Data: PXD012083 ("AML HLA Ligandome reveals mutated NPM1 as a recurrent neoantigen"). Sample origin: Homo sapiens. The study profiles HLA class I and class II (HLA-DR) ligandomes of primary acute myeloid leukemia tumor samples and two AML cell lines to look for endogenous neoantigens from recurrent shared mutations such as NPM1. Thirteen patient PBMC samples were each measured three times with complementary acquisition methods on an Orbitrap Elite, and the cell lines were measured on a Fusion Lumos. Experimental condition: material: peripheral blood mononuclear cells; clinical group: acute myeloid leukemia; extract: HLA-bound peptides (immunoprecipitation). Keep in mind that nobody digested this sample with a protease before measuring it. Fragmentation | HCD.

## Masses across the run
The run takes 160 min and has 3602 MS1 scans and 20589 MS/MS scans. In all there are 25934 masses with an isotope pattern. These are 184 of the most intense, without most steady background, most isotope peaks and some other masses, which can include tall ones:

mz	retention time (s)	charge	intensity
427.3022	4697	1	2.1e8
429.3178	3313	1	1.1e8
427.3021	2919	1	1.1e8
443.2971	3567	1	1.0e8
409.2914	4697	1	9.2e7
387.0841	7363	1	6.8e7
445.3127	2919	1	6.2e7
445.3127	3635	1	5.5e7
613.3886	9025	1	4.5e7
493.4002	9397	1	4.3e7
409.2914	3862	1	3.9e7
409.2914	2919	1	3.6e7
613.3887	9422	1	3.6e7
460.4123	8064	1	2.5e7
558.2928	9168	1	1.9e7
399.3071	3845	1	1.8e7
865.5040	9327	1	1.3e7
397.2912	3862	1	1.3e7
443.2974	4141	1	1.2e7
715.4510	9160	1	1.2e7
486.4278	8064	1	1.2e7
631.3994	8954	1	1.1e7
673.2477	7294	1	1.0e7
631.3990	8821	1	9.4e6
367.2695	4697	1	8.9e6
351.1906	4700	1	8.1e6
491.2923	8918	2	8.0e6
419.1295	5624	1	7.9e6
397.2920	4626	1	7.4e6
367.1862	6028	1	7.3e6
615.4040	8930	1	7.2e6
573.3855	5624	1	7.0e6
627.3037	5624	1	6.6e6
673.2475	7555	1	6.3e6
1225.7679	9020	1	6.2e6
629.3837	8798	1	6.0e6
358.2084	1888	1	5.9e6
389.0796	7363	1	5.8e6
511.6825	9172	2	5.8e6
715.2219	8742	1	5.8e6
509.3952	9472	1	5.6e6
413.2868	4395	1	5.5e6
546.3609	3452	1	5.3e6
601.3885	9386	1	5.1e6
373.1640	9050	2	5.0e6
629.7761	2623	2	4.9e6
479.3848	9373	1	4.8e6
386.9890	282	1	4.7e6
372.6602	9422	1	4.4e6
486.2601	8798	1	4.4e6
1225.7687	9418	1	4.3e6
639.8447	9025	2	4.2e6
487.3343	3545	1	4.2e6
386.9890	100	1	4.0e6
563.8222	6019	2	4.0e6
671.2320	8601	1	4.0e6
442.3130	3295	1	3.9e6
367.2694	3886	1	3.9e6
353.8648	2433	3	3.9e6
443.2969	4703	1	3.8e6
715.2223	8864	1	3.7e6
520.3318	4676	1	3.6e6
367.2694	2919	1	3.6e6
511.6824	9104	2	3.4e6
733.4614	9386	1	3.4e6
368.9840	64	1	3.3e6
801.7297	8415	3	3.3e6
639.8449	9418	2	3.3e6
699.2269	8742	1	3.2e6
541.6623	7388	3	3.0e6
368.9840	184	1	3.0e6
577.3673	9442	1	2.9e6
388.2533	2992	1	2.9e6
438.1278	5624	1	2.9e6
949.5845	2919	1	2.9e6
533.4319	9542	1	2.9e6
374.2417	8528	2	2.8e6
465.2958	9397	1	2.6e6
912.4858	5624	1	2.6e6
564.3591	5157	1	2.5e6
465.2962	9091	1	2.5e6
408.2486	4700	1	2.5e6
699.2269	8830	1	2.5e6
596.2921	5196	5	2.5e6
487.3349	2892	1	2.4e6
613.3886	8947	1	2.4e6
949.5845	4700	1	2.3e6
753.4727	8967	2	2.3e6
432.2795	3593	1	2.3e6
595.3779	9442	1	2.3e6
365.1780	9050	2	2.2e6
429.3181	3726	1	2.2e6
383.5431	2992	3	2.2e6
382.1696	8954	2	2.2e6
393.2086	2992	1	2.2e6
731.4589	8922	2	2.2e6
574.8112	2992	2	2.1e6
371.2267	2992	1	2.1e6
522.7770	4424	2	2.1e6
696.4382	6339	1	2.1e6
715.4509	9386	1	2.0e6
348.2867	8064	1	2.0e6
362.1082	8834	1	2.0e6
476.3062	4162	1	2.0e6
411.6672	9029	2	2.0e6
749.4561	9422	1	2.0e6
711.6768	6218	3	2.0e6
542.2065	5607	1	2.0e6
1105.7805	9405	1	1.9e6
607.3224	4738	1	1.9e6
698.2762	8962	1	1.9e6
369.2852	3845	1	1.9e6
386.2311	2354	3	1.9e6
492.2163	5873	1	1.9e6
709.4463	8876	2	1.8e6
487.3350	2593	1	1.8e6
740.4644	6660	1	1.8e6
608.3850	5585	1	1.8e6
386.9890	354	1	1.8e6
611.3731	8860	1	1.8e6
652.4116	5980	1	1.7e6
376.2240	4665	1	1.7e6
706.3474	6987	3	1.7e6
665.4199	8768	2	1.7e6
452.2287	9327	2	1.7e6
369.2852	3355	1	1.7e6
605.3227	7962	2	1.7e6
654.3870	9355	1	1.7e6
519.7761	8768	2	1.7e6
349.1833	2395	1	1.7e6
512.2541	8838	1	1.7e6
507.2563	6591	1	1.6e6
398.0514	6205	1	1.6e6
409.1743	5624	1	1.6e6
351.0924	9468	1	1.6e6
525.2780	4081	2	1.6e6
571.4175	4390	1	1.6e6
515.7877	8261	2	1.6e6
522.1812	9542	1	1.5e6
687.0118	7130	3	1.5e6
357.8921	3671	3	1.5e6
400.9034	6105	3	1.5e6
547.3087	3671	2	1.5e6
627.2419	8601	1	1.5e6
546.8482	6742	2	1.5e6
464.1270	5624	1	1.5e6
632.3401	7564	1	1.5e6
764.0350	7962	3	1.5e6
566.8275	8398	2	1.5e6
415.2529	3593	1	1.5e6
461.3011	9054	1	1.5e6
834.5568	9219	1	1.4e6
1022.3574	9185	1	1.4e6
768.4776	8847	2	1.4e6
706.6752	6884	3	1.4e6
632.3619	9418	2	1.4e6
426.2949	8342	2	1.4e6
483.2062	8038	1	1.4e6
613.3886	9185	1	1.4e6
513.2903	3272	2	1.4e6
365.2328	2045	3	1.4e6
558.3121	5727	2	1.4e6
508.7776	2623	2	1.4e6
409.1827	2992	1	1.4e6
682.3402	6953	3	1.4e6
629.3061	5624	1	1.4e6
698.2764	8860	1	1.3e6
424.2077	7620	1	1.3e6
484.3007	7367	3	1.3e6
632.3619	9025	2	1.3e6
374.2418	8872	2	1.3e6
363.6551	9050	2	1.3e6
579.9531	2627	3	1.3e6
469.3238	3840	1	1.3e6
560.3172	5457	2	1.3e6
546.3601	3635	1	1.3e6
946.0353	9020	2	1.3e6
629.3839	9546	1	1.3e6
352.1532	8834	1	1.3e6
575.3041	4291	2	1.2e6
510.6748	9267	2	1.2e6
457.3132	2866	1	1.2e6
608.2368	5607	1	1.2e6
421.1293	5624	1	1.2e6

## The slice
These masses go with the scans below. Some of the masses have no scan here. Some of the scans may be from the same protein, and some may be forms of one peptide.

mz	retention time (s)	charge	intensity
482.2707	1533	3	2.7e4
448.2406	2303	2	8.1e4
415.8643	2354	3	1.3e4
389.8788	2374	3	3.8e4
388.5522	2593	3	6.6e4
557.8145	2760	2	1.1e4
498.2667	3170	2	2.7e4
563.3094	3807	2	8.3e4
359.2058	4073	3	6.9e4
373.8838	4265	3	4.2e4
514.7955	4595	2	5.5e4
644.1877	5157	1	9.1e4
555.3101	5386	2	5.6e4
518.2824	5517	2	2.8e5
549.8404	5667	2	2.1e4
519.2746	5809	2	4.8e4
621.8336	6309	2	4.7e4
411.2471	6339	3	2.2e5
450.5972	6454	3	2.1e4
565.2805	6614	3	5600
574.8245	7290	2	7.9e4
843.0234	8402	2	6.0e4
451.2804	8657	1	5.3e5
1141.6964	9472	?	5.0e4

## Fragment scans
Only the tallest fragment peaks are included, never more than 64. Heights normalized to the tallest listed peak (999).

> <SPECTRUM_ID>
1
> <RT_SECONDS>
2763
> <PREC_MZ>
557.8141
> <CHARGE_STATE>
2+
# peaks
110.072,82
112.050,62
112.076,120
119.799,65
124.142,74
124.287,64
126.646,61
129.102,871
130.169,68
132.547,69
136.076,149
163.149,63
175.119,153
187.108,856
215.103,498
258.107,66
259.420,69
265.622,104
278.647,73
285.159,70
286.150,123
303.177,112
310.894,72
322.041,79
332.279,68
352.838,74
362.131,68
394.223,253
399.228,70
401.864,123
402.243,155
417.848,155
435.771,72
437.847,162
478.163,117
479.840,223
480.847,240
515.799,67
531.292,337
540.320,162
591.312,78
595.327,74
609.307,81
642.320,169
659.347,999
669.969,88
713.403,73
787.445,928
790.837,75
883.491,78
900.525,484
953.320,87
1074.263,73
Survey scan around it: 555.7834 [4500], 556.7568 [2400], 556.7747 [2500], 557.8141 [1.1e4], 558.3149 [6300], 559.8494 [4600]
Candidate: DVLKQEVQR
Conf.: 99%
Assigned peaks:
m/z 175.12: y1 +R
m/z 303.18: y2 +Q
m/z 402.24: y3 +V
m/z 531.29: y4 +E
m/z 659.35: y5 +Q
m/z 787.45: y6 +K
m/z 394.22: y6^2
m/z 900.53: y7 +L
m/z 215.10: b2 +DV
m/z 286.15: y2-17
m/z 642.32: y5-17
m/z 883.49: y7-17
m/z 187.11: a2
m/z 258.11: internal QE

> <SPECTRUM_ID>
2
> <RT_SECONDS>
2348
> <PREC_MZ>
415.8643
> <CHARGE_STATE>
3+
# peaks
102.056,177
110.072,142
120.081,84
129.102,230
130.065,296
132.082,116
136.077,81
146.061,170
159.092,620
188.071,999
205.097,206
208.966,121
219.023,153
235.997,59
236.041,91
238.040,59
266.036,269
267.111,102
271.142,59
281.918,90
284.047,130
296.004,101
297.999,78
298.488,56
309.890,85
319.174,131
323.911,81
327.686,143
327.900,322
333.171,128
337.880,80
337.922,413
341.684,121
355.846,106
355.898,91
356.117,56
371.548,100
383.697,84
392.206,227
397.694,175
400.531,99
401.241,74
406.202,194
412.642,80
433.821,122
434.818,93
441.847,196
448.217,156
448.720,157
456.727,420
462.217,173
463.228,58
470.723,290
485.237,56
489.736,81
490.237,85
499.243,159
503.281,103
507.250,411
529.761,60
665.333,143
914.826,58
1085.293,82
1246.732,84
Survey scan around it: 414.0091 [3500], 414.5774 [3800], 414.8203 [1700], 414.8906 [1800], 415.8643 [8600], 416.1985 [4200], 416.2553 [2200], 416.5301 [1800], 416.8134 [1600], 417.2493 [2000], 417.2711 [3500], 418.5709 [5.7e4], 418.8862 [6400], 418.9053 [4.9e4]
Candidate: TMRRHEETW
Conf.: 99%
Assigned peaks:
m/z 205.10: y1 +W
m/z 507.25: y7^2
m/z 341.68: b5^2
m/z 406.20: b6^2 +E
m/z 470.72: b7^2 +E
m/z 665.33: b5-17
m/z 333.17: b5-17^2
m/z 397.69: b6-17^2
m/z 462.22: b7-17^2
m/z 102.06: imm(E)
m/z 110.07: imm(H)
m/z 159.09: imm(W)

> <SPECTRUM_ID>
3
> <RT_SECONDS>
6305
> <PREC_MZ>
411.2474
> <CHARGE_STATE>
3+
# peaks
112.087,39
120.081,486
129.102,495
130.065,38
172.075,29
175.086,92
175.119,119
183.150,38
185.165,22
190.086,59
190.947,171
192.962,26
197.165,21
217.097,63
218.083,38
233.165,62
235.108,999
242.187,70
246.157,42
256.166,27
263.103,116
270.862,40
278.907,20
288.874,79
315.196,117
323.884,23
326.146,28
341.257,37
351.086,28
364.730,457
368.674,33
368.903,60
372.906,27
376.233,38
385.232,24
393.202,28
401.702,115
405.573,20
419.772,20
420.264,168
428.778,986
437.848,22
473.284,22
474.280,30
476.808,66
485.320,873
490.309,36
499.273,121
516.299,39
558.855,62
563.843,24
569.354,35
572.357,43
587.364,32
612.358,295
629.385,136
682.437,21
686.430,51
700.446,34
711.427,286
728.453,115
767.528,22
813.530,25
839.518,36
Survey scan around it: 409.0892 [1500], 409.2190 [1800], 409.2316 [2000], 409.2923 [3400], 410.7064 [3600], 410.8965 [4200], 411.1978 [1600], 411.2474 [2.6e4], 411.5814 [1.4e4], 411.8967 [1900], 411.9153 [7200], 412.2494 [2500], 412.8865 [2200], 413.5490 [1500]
Candidate: DFLKVLNRAR
Conf.: 99%
Assigned peaks:
m/z 175.12: y1 +R
m/z 246.16: y2 +A
m/z 516.30: y4 +NR
m/z 629.39: y5 +L
m/z 315.20: y5^2
m/z 728.45: y6 +V
m/z 364.73: y6^2
m/z 428.78: y7^2 +K
m/z 485.32: y8^2 +L
m/z 323.88: y8^3
m/z 558.86: y9^2 +F
m/z 372.91: y9^3
m/z 263.10: b2 +DF
m/z 385.23: y3-17
m/z 499.27: y4-17
m/z 612.36: y5-17
m/z 711.43: y6-17
m/z 839.52: y7-17
m/z 420.26: y7-17^2
m/z 476.81: y8-17^2
m/z 235.11: a2
m/z 405.57: precursor-17^3
m/z 242.19: internal LK
m/z 341.26: internal LKV
m/z 112.09: imm(R-17)
m/z 120.08: imm(F)

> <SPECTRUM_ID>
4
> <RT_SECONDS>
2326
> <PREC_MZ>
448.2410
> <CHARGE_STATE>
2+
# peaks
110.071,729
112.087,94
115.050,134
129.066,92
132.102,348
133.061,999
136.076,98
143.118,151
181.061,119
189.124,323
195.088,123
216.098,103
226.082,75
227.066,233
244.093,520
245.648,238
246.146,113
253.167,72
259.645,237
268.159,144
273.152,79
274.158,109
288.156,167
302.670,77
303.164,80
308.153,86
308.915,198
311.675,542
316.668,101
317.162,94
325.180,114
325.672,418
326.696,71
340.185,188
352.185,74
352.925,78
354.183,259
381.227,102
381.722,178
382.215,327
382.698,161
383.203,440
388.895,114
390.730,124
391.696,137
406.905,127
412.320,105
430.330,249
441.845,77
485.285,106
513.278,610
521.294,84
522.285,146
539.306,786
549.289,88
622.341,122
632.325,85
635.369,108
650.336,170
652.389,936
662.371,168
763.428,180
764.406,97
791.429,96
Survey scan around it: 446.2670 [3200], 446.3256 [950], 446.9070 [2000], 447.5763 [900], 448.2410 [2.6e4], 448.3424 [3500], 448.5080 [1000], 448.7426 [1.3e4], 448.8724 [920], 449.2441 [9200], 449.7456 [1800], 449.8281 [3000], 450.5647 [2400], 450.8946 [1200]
Candidate: DQLRHGGL
Conf.: 99%
Assigned peaks:
m/z 132.10: y1 +L
m/z 189.12: y2 +G
m/z 246.15: y3 +G
m/z 383.20: y4 +H
m/z 539.31: y5 +R
m/z 652.39: y6 +L
m/z 326.70: y6^2
m/z 390.73: y7^2 +Q
m/z 244.09: b2 +DQ
m/z 513.28: b4 +LR
m/z 650.34: b5 +H
m/z 325.67: b5^2
m/z 354.18: b6^2 +G
m/z 382.70: b7^2 +G
m/z 635.37: y6-17
m/z 763.43: y7-17
m/z 382.22: y7-17^2
m/z 226.08: b2-18
m/z 227.07: b2-17
m/z 632.33: b5-18
m/z 316.67: b5-18^2
m/z 317.16: b5-17^2
m/z 216.10: a2
m/z 485.29: a4
m/z 622.34: a5
m/z 115.05: internal GG
m/z 195.09: internal HG
m/z 110.07: imm(H)
m/z 112.09: imm(R-17)

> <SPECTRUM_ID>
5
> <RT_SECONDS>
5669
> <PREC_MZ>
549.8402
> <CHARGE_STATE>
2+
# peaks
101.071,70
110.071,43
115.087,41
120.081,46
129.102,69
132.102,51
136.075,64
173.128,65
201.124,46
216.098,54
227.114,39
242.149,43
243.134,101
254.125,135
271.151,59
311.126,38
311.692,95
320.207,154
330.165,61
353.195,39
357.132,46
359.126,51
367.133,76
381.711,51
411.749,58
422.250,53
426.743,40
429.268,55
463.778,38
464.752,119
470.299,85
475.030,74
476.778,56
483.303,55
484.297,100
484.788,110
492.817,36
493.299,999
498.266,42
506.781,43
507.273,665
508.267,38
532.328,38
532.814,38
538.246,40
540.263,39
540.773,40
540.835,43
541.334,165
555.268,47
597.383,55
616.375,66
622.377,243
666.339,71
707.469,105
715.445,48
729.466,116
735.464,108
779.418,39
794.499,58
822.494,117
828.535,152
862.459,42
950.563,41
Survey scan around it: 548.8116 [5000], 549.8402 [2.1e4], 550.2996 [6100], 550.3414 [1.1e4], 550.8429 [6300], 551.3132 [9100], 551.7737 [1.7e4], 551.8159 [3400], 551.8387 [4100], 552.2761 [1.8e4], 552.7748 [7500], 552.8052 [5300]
Candidate: NRVLRISQL
Conf.: 99%
Assigned peaks:
m/z 132.10: y1 +L
m/z 616.38: y5
m/z 729.47: y6 +L
m/z 828.54: y7 +V
m/z 492.82: y8^2 +R
m/z 271.15: b2 +NR
m/z 483.30: b4 +VL
m/z 320.21: b5^2 +R
m/z 484.30: b8^2 +ISQ
m/z 242.15: y2-18
m/z 243.13: y2-17
m/z 330.17: y3-17
m/z 254.13: b2-17
m/z 353.20: b3-17
m/z 622.38: b5-17
m/z 311.69: b5-17^2
m/z 735.46: b6-17
m/z 822.49: b7-17
m/z 411.75: b7-17^2
m/z 950.56: b8-17
m/z 540.84: precursor-18^2
m/z 541.33: precursor-17^2
m/z 101.07: imm(Q)

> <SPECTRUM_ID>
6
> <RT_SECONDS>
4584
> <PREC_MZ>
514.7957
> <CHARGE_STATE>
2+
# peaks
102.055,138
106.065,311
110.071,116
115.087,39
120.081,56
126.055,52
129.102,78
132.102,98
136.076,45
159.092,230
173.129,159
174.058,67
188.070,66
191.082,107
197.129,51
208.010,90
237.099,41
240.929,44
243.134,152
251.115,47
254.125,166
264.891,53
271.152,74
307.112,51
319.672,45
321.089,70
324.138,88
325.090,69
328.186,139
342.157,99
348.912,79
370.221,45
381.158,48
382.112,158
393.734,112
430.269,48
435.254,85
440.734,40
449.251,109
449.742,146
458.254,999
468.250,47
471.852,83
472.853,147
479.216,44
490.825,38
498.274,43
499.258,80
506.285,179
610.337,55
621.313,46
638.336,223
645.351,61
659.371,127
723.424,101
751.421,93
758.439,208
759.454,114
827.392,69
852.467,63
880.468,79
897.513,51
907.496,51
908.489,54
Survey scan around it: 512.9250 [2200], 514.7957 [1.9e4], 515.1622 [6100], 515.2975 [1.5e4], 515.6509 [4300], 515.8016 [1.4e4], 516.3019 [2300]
Candidate: NRVERLEL
Conf.: 99%
Assigned peaks:
m/z 132.10: y1 +L
m/z 659.37: y5
m/z 758.44: y6 +V
m/z 271.15: b2 +NR
m/z 370.22: b3 +V
m/z 499.26: b4 +E
m/z 328.19: b5^2 +R
m/z 449.25: b7^2 +LE
m/z 243.13: y2-18
m/z 897.51: y7-17
m/z 254.13: b2-17
m/z 638.34: b5-17
m/z 319.67: b5-17^2
m/z 751.42: b6-17
m/z 880.47: b7-17
m/z 440.73: b7-17^2
m/z 506.29: precursor-17^2
m/z 102.06: imm(E)

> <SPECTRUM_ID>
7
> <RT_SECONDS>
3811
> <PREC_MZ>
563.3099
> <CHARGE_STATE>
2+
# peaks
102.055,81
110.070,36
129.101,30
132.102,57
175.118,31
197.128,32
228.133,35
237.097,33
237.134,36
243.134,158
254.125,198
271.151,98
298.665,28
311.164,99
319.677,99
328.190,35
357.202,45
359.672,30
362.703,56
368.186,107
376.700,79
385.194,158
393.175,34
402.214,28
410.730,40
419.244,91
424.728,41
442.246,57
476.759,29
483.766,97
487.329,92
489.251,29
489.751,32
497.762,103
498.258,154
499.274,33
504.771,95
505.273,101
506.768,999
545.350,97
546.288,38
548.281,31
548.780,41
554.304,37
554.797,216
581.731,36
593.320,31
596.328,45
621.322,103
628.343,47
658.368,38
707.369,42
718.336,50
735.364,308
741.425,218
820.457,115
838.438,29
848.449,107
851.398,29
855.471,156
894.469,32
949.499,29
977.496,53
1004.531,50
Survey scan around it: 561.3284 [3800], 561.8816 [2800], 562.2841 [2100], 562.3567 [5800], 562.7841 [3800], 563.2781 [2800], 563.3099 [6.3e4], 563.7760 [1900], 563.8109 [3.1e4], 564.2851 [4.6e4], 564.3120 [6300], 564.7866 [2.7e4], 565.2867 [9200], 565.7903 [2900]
Candidate: NRNPRNLEL
Conf.: 99%
Assigned peaks:
m/z 132.10: y1 +L
m/z 741.43: y6
m/z 855.47: y7 +N
m/z 271.15: b2 +NR
m/z 385.19: b3 +N
m/z 319.68: b5^2 +PR
m/z 376.70: b6^2 +N
m/z 497.76: b8^2 +LE
m/z 243.13: y2-18
m/z 362.70: y6-17^2
m/z 838.44: y7-17
m/z 254.13: b2-17
m/z 621.32: b5-17
m/z 311.16: b5-17^2
m/z 735.36: b6-17
m/z 368.19: b6-17^2
m/z 848.45: b7-17
m/z 424.73: b7-17^2
m/z 977.50: b8-17
m/z 489.25: b8-17^2
m/z 357.20: a3
m/z 554.30: precursor-18^2
m/z 554.80: precursor-17^2
m/z 228.13: internal NL
m/z 102.06: imm(E)
m/z 489.75: b8-17^2 13C

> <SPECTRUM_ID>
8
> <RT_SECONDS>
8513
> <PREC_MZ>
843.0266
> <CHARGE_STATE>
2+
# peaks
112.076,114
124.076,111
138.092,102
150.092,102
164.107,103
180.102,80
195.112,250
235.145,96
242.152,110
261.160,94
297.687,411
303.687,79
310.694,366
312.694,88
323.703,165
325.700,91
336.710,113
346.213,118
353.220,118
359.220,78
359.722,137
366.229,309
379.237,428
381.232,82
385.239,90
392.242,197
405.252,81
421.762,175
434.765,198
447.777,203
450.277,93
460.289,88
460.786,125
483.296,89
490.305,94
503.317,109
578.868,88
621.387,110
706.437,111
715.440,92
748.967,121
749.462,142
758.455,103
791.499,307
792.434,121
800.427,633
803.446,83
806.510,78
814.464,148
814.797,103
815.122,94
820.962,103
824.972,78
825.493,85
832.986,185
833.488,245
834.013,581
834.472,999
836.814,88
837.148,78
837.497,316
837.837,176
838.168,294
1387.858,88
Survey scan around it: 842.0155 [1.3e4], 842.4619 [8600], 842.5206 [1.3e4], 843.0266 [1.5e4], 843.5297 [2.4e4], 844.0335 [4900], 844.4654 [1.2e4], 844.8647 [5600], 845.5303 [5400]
Candidate: no confident match

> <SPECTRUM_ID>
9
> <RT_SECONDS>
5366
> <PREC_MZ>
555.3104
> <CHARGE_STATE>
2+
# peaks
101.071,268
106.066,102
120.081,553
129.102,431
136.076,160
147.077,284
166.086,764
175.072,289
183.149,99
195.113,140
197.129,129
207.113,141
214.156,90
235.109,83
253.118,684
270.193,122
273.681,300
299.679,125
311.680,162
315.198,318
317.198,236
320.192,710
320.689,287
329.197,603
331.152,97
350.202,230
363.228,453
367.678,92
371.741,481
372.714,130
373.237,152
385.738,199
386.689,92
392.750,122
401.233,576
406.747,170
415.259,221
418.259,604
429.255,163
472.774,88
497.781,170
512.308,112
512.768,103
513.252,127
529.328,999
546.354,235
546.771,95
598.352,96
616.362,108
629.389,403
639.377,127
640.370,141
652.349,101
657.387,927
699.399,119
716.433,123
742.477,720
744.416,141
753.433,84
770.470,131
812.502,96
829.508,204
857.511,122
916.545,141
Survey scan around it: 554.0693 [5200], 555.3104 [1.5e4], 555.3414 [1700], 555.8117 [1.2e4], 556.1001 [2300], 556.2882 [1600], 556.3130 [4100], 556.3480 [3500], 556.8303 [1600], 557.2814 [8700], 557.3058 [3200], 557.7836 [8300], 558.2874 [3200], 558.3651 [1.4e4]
Candidate: RLMKQISSF
Conf.: 99%
Assigned peaks:
m/z 166.09: y1 +F
m/z 253.12: y2 +S
m/z 270.19: b2 +RL
m/z 401.23: b3 +M
m/z 529.33: b4 +K
m/z 657.39: b5 +Q
m/z 329.20: b5^2
m/z 770.47: b6 +I
m/z 385.74: b6^2
m/z 857.51: b7 +S
m/z 429.26: b7^2
m/z 472.77: b8^2 +S
m/z 235.11: y2-18
m/z 639.38: b5-18
m/z 320.19: b5-18^2
m/z 373.24: a3
m/z 629.39: a5
m/z 742.48: a6
m/z 829.51: a7
m/z 147.08: internal SS-28
m/z 175.07: internal SS
m/z 101.07: imm(Q)
m/z 120.08: imm(F)

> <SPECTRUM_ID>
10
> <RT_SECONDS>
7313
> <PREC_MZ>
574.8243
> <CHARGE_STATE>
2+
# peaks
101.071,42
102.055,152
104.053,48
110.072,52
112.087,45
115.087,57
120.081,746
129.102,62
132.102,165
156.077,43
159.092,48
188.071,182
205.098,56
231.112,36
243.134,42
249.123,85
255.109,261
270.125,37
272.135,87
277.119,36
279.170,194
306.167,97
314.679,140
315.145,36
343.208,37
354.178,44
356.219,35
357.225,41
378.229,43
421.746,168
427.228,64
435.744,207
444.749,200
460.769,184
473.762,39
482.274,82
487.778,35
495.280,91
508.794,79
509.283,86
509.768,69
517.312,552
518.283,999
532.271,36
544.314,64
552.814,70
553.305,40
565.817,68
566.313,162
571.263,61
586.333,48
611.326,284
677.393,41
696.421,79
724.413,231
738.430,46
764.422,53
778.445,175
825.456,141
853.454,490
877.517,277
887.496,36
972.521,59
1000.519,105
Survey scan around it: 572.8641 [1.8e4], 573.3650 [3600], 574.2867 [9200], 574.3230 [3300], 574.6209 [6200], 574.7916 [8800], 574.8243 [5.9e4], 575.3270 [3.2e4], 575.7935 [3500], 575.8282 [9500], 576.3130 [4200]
Candidate: DRVTRLEFL
Conf.: 99%
Assigned peaks:
m/z 132.10: y1 +L
m/z 279.17: y2 +F
m/z 677.39: y5 +RLE
m/z 778.45: y6 +T
m/z 877.52: y7 +V
m/z 517.31: y8^2 +R
m/z 272.14: b2 +DR
m/z 314.68: b5^2 +VTR
m/z 435.74: b7^2 +LE
m/z 509.28: b8^2 +F
m/z 508.79: y8-17^2
m/z 255.11: b2-17
m/z 354.18: b3-17
m/z 611.33: b5-17
m/z 306.17: b5-17^2
m/z 724.41: b6-17
m/z 853.45: b7-17
m/z 427.23: b7-17^2
m/z 1000.52: b8-17
m/z 343.21: a3
m/z 565.82: precursor-18^2
m/z 566.31: precursor-17^2
m/z 243.13: internal LE
m/z 249.12: internal EF-28
m/z 277.12: internal EF
m/z 357.23: internal RVT
m/z 102.06: imm(E)
m/z 112.09: imm(R-17)
m/z 120.08: imm(F)

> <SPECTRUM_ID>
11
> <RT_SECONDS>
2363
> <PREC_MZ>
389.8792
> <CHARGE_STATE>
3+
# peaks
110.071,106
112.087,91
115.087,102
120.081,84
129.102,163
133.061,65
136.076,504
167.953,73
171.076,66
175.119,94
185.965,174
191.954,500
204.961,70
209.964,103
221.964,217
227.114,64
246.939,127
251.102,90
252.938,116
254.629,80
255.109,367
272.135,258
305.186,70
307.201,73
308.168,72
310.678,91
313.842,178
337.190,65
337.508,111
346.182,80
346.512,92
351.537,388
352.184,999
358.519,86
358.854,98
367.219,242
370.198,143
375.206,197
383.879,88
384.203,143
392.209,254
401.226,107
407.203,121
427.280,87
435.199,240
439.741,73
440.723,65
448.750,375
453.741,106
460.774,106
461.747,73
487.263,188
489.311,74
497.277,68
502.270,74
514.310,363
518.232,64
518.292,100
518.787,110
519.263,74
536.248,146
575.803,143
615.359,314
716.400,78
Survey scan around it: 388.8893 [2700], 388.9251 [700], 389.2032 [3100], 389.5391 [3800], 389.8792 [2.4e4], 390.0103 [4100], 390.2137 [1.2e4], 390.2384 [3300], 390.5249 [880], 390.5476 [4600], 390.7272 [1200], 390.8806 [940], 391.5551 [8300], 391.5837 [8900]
Candidate: DRYTTSRRL
Conf.: 99%
Assigned peaks:
m/z 367.22: y6^2
m/z 448.75: y7^2 +Y
m/z 351.54: y8^3 +R
m/z 272.14: b2 +DR
m/z 435.20: b3 +Y
m/z 536.25: b4 +T
m/z 427.28: y3-17
m/z 514.31: y4-17
m/z 615.36: y5-17
m/z 716.40: y6-17
m/z 439.74: y7-18^2
m/z 518.29: y8-17^2
m/z 255.11: b2-17
m/z 518.23: b4-18
m/z 407.20: a3
m/z 383.88: precursor-18^3
m/z 384.20: precursor-17^3
m/z 112.09: imm(R-17)
m/z 136.08: imm(Y)

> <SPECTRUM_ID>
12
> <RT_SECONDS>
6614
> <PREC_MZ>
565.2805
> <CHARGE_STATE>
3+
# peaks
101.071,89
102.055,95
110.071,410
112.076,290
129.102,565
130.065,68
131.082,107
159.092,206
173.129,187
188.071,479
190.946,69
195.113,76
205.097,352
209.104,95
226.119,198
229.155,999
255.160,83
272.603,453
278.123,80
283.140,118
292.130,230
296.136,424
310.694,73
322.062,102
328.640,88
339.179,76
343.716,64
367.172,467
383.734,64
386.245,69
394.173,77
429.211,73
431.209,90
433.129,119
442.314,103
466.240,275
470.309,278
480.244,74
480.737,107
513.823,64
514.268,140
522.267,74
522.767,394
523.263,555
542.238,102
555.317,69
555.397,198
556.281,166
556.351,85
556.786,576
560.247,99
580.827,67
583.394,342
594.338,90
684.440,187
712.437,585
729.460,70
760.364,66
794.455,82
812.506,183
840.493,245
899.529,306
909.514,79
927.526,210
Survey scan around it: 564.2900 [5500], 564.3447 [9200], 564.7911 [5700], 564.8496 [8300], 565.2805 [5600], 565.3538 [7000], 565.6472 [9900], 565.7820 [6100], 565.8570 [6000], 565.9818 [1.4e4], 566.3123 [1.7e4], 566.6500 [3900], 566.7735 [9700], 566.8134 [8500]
Candidate: unidentified

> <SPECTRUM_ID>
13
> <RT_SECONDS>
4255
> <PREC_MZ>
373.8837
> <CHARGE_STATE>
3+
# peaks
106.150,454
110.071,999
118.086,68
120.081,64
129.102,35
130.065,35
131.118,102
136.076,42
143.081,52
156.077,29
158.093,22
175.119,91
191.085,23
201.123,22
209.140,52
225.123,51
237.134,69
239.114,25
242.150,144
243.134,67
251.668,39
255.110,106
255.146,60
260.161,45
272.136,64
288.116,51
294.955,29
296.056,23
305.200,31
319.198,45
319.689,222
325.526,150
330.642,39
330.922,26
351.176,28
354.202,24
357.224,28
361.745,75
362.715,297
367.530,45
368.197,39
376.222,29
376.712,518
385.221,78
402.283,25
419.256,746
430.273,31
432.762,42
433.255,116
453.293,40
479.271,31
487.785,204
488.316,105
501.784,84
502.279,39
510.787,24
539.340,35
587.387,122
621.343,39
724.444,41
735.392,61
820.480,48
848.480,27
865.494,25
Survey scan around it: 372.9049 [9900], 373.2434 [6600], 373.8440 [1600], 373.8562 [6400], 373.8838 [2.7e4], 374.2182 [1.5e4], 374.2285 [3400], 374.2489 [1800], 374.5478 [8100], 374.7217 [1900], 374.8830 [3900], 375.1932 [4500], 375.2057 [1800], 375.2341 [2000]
Candidate: DRLPRNIHV
Conf.: 99%
Assigned peaks:
m/z 118.09: y1 +V
m/z 255.15: y2 +H
m/z 272.14: b2 +DR
m/z 385.22: b3 +L
m/z 319.69: b5^2 +PR
m/z 376.71: b6^2 +N
m/z 865.49: b7 +I
m/z 433.26: b7^2
m/z 501.78: b8^2 +H
m/z 237.13: y2-18
m/z 255.11: b2-17
m/z 368.20: b3-17
m/z 621.34: b5-17
m/z 735.39: b6-17
m/z 848.48: b7-17
m/z 357.22: a3
m/z 110.07: imm(H)

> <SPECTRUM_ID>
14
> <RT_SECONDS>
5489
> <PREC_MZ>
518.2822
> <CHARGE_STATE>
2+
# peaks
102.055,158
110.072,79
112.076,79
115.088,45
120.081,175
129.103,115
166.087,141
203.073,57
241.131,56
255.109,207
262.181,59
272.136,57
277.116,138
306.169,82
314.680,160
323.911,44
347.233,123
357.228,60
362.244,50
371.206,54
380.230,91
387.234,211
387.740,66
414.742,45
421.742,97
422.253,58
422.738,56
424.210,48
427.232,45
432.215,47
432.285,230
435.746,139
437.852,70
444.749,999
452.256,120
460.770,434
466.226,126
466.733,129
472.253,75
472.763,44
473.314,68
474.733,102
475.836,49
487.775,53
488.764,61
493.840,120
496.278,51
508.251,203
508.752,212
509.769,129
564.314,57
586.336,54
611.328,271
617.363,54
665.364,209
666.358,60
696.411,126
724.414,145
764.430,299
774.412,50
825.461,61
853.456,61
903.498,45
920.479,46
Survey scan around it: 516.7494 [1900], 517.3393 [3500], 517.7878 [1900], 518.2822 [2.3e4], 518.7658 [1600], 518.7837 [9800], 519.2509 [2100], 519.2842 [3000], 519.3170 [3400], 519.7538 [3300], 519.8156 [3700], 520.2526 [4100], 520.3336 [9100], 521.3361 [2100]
Relative to scan 10, this peptide measures about 113.08 Da lighter. The peaks in common include that scan's b2, b5^2 and b7^2. Moved by the same mass, divided by the ion's charge: scan 10's y2 to 166.09 (y1 here), y5 to 564.31 (y4 here), y6 to 665.36 (y5 here), y7 to 764.43 (y6 here), y8^2 to 460.77 (y7^2 here).
Candidate: DRVTRLEF
Conf.: 99%
Assigned peaks:
m/z 166.09: y1 +F
m/z 564.31: y4 +RLE
m/z 665.36: y5 +T
m/z 764.43: y6 +V
m/z 460.77: y7^2 +R
m/z 272.14: b2 +DR
m/z 371.21: b3 +V
m/z 472.25: b4 +T
m/z 314.68: b5^2 +R
m/z 435.75: b7^2 +LE
m/z 277.12: y2-18
m/z 903.50: y7-17
m/z 452.26: y7-17^2
m/z 255.11: b2-17
m/z 611.33: b5-17
m/z 306.17: b5-17^2
m/z 724.41: b6-17
m/z 853.46: b7-17
m/z 427.23: b7-17^2
m/z 509.77: precursor-17^2
m/z 357.23: internal RVT
m/z 102.06: imm(E)
m/z 120.08: imm(F)

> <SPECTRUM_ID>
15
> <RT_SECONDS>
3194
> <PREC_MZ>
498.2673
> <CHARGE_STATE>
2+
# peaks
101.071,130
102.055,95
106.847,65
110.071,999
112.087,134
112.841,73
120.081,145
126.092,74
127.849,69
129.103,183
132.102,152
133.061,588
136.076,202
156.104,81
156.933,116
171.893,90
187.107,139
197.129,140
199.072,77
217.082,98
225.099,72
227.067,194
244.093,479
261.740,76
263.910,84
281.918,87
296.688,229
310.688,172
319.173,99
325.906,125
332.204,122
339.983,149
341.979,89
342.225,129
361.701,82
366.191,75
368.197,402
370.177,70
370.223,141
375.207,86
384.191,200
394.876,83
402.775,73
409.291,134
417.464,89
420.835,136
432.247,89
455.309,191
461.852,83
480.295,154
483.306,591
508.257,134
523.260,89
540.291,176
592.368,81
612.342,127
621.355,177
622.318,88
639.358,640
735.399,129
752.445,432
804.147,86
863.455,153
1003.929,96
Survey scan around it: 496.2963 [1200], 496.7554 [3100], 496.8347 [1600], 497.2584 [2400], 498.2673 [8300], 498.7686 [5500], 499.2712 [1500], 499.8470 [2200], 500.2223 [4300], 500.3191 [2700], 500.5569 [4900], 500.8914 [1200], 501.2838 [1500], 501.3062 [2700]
Candidate: DQIVRHDL
Conf.: 99%
Assigned peaks:
m/z 132.10: y1 +L
m/z 384.19: y3 +HD
m/z 540.29: y4 +R
m/z 639.36: y5 +V
m/z 752.45: y6 +I
m/z 244.09: b2 +DQ
m/z 612.34: b5 +IVR
m/z 375.21: b6^2 +H
m/z 523.26: y4-17
m/z 621.36: y5-18
m/z 432.25: y7-17^2
m/z 227.07: b2-17
m/z 101.07: imm(Q)
m/z 110.07: imm(H)
m/z 112.09: imm(R-17)

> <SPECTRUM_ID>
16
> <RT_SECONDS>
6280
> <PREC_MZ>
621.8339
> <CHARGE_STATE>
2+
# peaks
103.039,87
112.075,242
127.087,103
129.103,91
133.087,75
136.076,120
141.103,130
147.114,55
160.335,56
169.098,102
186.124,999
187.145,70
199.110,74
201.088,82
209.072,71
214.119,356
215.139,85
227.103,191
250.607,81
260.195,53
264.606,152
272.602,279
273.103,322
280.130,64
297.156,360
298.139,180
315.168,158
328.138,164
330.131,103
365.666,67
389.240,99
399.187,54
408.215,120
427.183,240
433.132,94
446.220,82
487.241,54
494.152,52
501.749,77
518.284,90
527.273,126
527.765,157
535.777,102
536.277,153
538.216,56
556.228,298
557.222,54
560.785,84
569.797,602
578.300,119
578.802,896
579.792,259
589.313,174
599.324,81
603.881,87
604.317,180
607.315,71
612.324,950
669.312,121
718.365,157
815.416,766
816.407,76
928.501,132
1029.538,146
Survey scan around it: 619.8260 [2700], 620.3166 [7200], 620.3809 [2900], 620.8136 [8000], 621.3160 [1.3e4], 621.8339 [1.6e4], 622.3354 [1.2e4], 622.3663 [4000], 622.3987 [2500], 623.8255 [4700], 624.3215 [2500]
Candidate: no peptide assigned

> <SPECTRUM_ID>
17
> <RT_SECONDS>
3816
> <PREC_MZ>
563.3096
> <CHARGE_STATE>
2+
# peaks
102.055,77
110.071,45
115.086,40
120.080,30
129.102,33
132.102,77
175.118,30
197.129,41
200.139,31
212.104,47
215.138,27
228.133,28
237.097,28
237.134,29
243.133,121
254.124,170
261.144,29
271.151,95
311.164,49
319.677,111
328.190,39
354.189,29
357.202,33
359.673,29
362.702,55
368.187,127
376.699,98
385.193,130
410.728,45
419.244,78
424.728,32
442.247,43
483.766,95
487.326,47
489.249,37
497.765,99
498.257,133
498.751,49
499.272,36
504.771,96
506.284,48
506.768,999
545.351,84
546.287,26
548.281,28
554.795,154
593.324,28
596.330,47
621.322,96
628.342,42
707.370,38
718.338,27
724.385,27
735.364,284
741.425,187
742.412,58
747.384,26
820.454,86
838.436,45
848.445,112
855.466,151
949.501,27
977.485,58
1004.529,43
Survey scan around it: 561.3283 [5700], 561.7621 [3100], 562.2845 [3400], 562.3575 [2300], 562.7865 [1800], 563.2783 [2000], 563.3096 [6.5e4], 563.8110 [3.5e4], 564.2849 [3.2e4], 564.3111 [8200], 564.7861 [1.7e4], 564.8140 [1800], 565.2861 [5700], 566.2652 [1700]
The same precursor as scan 7 and at about the same time. Shared peaks include that scan's b2, b3, b5^2, b6^2, b8^2, y1, y6 and y7.
Candidate: NRNPRNLEL
Conf.: 99%
Assigned peaks:
m/z 132.10: y1 +L
m/z 261.14: y2 +E
m/z 741.43: y6
m/z 855.47: y7 +N
m/z 506.28: y8^2 +R
m/z 271.15: b2 +NR
m/z 385.19: b3 +N
m/z 319.68: b5^2 +PR
m/z 376.70: b6^2 +N
m/z 497.77: b8^2 +LE
m/z 243.13: y2-18
m/z 362.70: y6-17^2
m/z 838.44: y7-17
m/z 254.12: b2-17
m/z 621.32: b5-17
m/z 311.16: b5-17^2
m/z 735.36: b6-17
m/z 368.19: b6-17^2
m/z 848.45: b7-17
m/z 424.73: b7-17^2
m/z 977.49: b8-17
m/z 489.25: b8-17^2
m/z 357.20: a3
m/z 554.80: precursor-17^2
m/z 200.14: internal NL-28
m/z 212.10: internal NP
m/z 228.13: internal NL
m/z 102.06: imm(E)

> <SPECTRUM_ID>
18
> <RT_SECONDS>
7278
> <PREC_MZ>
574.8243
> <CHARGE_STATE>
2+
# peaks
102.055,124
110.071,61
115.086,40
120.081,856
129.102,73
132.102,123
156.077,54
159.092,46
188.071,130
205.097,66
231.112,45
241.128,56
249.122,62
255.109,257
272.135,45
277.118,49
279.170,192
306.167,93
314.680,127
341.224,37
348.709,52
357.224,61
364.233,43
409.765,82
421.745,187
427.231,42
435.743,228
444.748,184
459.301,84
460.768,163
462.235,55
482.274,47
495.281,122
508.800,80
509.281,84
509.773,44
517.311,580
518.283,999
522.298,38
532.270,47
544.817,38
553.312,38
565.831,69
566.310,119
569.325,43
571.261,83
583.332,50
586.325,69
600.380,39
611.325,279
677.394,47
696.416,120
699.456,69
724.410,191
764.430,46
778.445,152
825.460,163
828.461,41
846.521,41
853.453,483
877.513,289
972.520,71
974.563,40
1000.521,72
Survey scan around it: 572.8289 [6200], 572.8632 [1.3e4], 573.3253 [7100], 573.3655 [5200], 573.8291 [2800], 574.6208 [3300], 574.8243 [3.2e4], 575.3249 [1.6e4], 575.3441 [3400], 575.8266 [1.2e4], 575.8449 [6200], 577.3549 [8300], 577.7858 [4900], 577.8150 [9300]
Same precursor as scan 10. The peaks in common include that scan's b7^2, b8^2, y1, y2, y5, y6, y7 and y8^2.
Candidate: DRVTRLEFL
Conf.: 99%
Assigned peaks:
m/z 132.10: y1 +L
m/z 279.17: y2 +F
m/z 677.39: y5 +RLE
m/z 778.45: y6 +T
m/z 877.51: y7 +V
m/z 517.31: y8^2 +R
m/z 272.14: b2 +DR
m/z 314.68: b5^2 +VTR
m/z 435.74: b7^2 +LE
m/z 509.28: b8^2 +F
m/z 508.80: y8-17^2
m/z 255.11: b2-17
m/z 611.33: b5-17
m/z 306.17: b5-17^2
m/z 724.41: b6-17
m/z 853.45: b7-17
m/z 427.23: b7-17^2
m/z 1000.52: b8-17
m/z 566.31: precursor-17^2
m/z 249.12: internal EF-28
m/z 277.12: internal EF
m/z 357.22: internal RVT
m/z 102.06: imm(E)
m/z 120.08: imm(F)

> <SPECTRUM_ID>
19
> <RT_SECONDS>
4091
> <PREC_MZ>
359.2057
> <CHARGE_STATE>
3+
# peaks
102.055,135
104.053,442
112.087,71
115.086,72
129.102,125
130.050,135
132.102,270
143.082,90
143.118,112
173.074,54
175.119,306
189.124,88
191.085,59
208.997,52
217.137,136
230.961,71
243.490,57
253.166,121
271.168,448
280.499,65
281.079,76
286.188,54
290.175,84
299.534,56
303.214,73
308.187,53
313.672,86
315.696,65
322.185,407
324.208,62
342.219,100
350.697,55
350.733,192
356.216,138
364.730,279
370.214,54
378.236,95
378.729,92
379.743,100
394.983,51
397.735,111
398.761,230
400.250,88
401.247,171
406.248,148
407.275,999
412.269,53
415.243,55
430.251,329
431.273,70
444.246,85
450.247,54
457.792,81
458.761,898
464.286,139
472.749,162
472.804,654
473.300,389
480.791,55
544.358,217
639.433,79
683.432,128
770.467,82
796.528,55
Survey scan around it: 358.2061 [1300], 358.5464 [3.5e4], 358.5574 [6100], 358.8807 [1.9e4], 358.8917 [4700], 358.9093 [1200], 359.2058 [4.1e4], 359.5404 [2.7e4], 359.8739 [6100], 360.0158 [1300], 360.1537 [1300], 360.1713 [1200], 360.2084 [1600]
Candidate: DRKSRLMGL
Conf.: 98%
Assigned peaks:
m/z 132.10: y1 +L
m/z 189.12: y2 +G
m/z 480.79: y8^2
m/z 322.19: b5^2
m/z 378.73: b6^2 +L
m/z 444.25: b7^2 +M
m/z 472.75: b8^2 +G
m/z 313.67: b5-17^2
m/z 370.21: b6-17^2
m/z 104.05: imm(M)
m/z 112.09: imm(R-17)

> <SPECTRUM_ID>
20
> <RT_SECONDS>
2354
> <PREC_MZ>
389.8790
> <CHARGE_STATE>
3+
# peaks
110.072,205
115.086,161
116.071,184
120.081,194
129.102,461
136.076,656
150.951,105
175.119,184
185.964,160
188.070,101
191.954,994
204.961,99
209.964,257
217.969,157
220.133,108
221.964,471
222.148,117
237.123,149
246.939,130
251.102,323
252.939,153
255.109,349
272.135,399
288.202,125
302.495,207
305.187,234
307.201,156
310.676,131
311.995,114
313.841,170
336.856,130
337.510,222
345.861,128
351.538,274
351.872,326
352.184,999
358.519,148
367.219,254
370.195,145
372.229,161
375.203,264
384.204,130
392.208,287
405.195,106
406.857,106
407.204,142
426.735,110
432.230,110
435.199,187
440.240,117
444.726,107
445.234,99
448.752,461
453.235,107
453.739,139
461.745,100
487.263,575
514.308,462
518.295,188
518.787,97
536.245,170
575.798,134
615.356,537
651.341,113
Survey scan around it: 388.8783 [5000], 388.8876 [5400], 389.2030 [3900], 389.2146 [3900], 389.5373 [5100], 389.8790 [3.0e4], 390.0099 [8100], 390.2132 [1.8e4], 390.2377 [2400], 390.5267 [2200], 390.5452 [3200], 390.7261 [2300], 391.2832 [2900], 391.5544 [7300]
Same precursor as scan 11 and at about the same time. Recurring here: scan 11's b2, b3, b4, y6^2, y7^2 and y8^3.
Candidate: DRYTTSRRL
Conf.: 98%
Assigned peaks:
m/z 288.20: y2 +RL
m/z 367.22: y6^2
m/z 448.75: y7^2 +Y
m/z 351.54: y8^3 +R
m/z 272.14: b2 +DR
m/z 435.20: b3 +Y
m/z 536.25: b4 +T
m/z 514.31: y4-17
m/z 615.36: y5-17
m/z 440.24: y7-17^2
m/z 255.11: b2-17
m/z 407.20: a3
m/z 384.20: precursor-17^3
m/z 136.08: imm(Y)
m/z 351.87: y8^3 13C

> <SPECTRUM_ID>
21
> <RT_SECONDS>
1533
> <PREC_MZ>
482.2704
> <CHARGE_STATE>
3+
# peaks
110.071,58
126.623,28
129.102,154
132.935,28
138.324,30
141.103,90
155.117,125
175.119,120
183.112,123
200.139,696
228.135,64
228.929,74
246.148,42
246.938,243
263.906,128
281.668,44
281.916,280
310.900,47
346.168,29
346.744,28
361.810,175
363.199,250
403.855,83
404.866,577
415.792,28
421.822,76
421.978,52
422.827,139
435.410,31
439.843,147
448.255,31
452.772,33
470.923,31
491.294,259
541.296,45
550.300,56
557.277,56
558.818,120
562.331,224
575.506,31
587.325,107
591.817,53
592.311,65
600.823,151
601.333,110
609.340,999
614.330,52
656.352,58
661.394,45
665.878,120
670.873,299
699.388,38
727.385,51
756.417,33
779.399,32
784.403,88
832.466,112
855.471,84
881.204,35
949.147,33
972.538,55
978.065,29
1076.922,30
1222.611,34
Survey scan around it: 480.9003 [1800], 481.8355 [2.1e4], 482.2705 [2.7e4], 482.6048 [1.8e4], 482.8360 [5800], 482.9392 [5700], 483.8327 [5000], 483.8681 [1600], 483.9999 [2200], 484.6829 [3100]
Candidate: NITQRGNVAKTSR
Conf.: 99%
Assigned peaks:
m/z 175.12: y1 +R
m/z 363.20: y3 +TS
m/z 491.29: y4 +K
m/z 246.15: y4^2
m/z 562.33: y5 +A
m/z 281.67: y5^2
m/z 661.39: y6 +V
m/z 832.47: y8 +GN
m/z 558.82: y10^2 +QR
m/z 609.34: y11^2 +T
m/z 665.88: y12^2 +I
m/z 228.14: b2 +NI
m/z 784.40: b7
m/z 346.17: y3-17
m/z 550.30: y10-17^2
m/z 600.82: y11-17^2
m/z 200.14: a2
m/z 756.42: a7

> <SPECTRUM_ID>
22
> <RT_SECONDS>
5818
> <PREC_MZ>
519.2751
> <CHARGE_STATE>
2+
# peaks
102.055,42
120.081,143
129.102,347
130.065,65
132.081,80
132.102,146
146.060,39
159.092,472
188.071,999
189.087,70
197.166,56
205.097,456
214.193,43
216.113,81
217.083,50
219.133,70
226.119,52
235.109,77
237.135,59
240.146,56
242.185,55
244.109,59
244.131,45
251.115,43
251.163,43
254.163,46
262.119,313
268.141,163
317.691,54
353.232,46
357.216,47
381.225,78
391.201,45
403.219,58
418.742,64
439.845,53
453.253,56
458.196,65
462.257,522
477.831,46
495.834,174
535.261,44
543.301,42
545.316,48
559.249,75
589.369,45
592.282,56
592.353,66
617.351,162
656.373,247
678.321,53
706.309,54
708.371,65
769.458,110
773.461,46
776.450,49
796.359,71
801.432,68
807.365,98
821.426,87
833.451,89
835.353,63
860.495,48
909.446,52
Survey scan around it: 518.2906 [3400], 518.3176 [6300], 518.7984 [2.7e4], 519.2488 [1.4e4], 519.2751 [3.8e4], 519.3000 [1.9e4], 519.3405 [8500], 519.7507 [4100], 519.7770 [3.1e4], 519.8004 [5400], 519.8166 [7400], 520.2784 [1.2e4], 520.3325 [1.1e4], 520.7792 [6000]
Candidate: KLKDFSGGW
Conf.: 99%
Assigned peaks:
m/z 205.10: y1 +W
m/z 262.12: y2 +G
m/z 796.36: y7
m/z 909.45: y8 +L
m/z 242.19: b2 +KL
m/z 833.45: b8
m/z 244.11: y2-18
m/z 214.19: a2
m/z 357.22: internal LKD
m/z 391.20: internal KDF
m/z 120.08: imm(F)
m/z 159.09: imm(W)

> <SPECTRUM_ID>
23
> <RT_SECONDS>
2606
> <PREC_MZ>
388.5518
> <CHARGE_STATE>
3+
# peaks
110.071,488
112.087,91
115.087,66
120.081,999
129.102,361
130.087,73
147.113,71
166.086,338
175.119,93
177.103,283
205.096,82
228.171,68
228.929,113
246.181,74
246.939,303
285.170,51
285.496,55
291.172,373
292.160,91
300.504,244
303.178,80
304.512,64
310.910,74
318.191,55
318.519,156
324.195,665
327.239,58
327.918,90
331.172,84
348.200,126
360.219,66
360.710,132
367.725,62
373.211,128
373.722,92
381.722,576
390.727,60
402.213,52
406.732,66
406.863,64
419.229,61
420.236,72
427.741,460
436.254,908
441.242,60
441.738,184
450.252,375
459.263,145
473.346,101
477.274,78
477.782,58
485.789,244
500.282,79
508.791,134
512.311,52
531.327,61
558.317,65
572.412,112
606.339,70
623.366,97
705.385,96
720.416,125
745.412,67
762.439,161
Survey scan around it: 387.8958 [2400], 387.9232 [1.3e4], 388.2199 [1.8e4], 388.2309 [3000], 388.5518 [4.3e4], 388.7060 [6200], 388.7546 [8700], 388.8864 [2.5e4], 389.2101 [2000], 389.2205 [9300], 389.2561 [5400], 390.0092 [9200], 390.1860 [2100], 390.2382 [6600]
Candidate: RSSKFRHVF
Conf.: 99%
Assigned peaks:
m/z 166.09: y1 +F
m/z 402.21: y3 +HV
m/z 558.32: y4 +R
m/z 705.39: y5 +F
m/z 331.17: b3 +RSS
m/z 459.26: b4 +K
m/z 606.34: b5 +F
m/z 762.44: b6 +R
m/z 381.72: b6^2
m/z 450.25: b7^2 +H
m/z 745.41: b6-17
m/z 373.21: b6-17^2
m/z 441.24: b7-18^2
m/z 441.74: b7-17^2
m/z 303.18: a3
m/z 110.07: imm(H)
m/z 112.09: imm(R-17)
m/z 120.08: imm(F)

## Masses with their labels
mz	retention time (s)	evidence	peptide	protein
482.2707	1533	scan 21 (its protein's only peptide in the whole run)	NITQRGNVAKTSR	SERP1 (rests on one peptide)
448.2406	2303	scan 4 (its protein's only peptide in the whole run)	DQLRHGGL	SGTA (rests on one peptide)
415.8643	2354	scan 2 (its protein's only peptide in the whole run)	TMRRHEETW	CEP78 (rests on one peptide)
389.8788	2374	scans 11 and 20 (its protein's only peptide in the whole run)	DRYTTSRRL	SARAF (rests on one peptide)
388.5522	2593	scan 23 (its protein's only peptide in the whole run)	RSSKFRHVF	CORO1A (or a close relative) (rests on one peptide)
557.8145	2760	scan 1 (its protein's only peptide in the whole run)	DVLKQEVQR	SHPK (rests on one peptide)
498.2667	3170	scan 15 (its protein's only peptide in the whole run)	DQIVRHDL	UGGT2 (rests on one peptide)
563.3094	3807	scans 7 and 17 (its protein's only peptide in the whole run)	NRNPRNLEL	MRPL18 (rests on one peptide)
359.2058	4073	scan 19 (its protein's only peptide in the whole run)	DRKSRLMGL	CCT5 (rests on one peptide)
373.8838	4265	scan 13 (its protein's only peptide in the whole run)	DRLPRNIHV	TRANK1 (rests on one peptide)
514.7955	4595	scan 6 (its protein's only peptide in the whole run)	NRVERLEL	CCDC88C (rests on one peptide)
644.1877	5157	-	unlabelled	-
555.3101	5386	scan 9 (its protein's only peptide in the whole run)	RLMKQISSF	COPG1 (or a close relative) (rests on one peptide)
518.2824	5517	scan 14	DRVTRLEF	WDR46
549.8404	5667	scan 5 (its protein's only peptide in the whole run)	NRVLRISQL	PEX2 (rests on one peptide)
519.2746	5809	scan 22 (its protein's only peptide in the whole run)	KLKDFSGGW	ABCF2 (rests on one peptide)
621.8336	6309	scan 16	unlabelled	-
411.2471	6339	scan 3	DFLKVLNRAR	ARPC2
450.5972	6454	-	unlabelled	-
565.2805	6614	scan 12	unlabelled	-
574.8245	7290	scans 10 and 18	DRVTRLEFL	WDR46
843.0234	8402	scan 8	unlabelled	-
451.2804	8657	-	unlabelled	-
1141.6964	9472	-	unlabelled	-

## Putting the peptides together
- Scans 10, 14 and 18: 2 peptides of WD repeat-containing protein 46 (WDR46, O15213). These scans cover residues 276-284 of its 610 residues.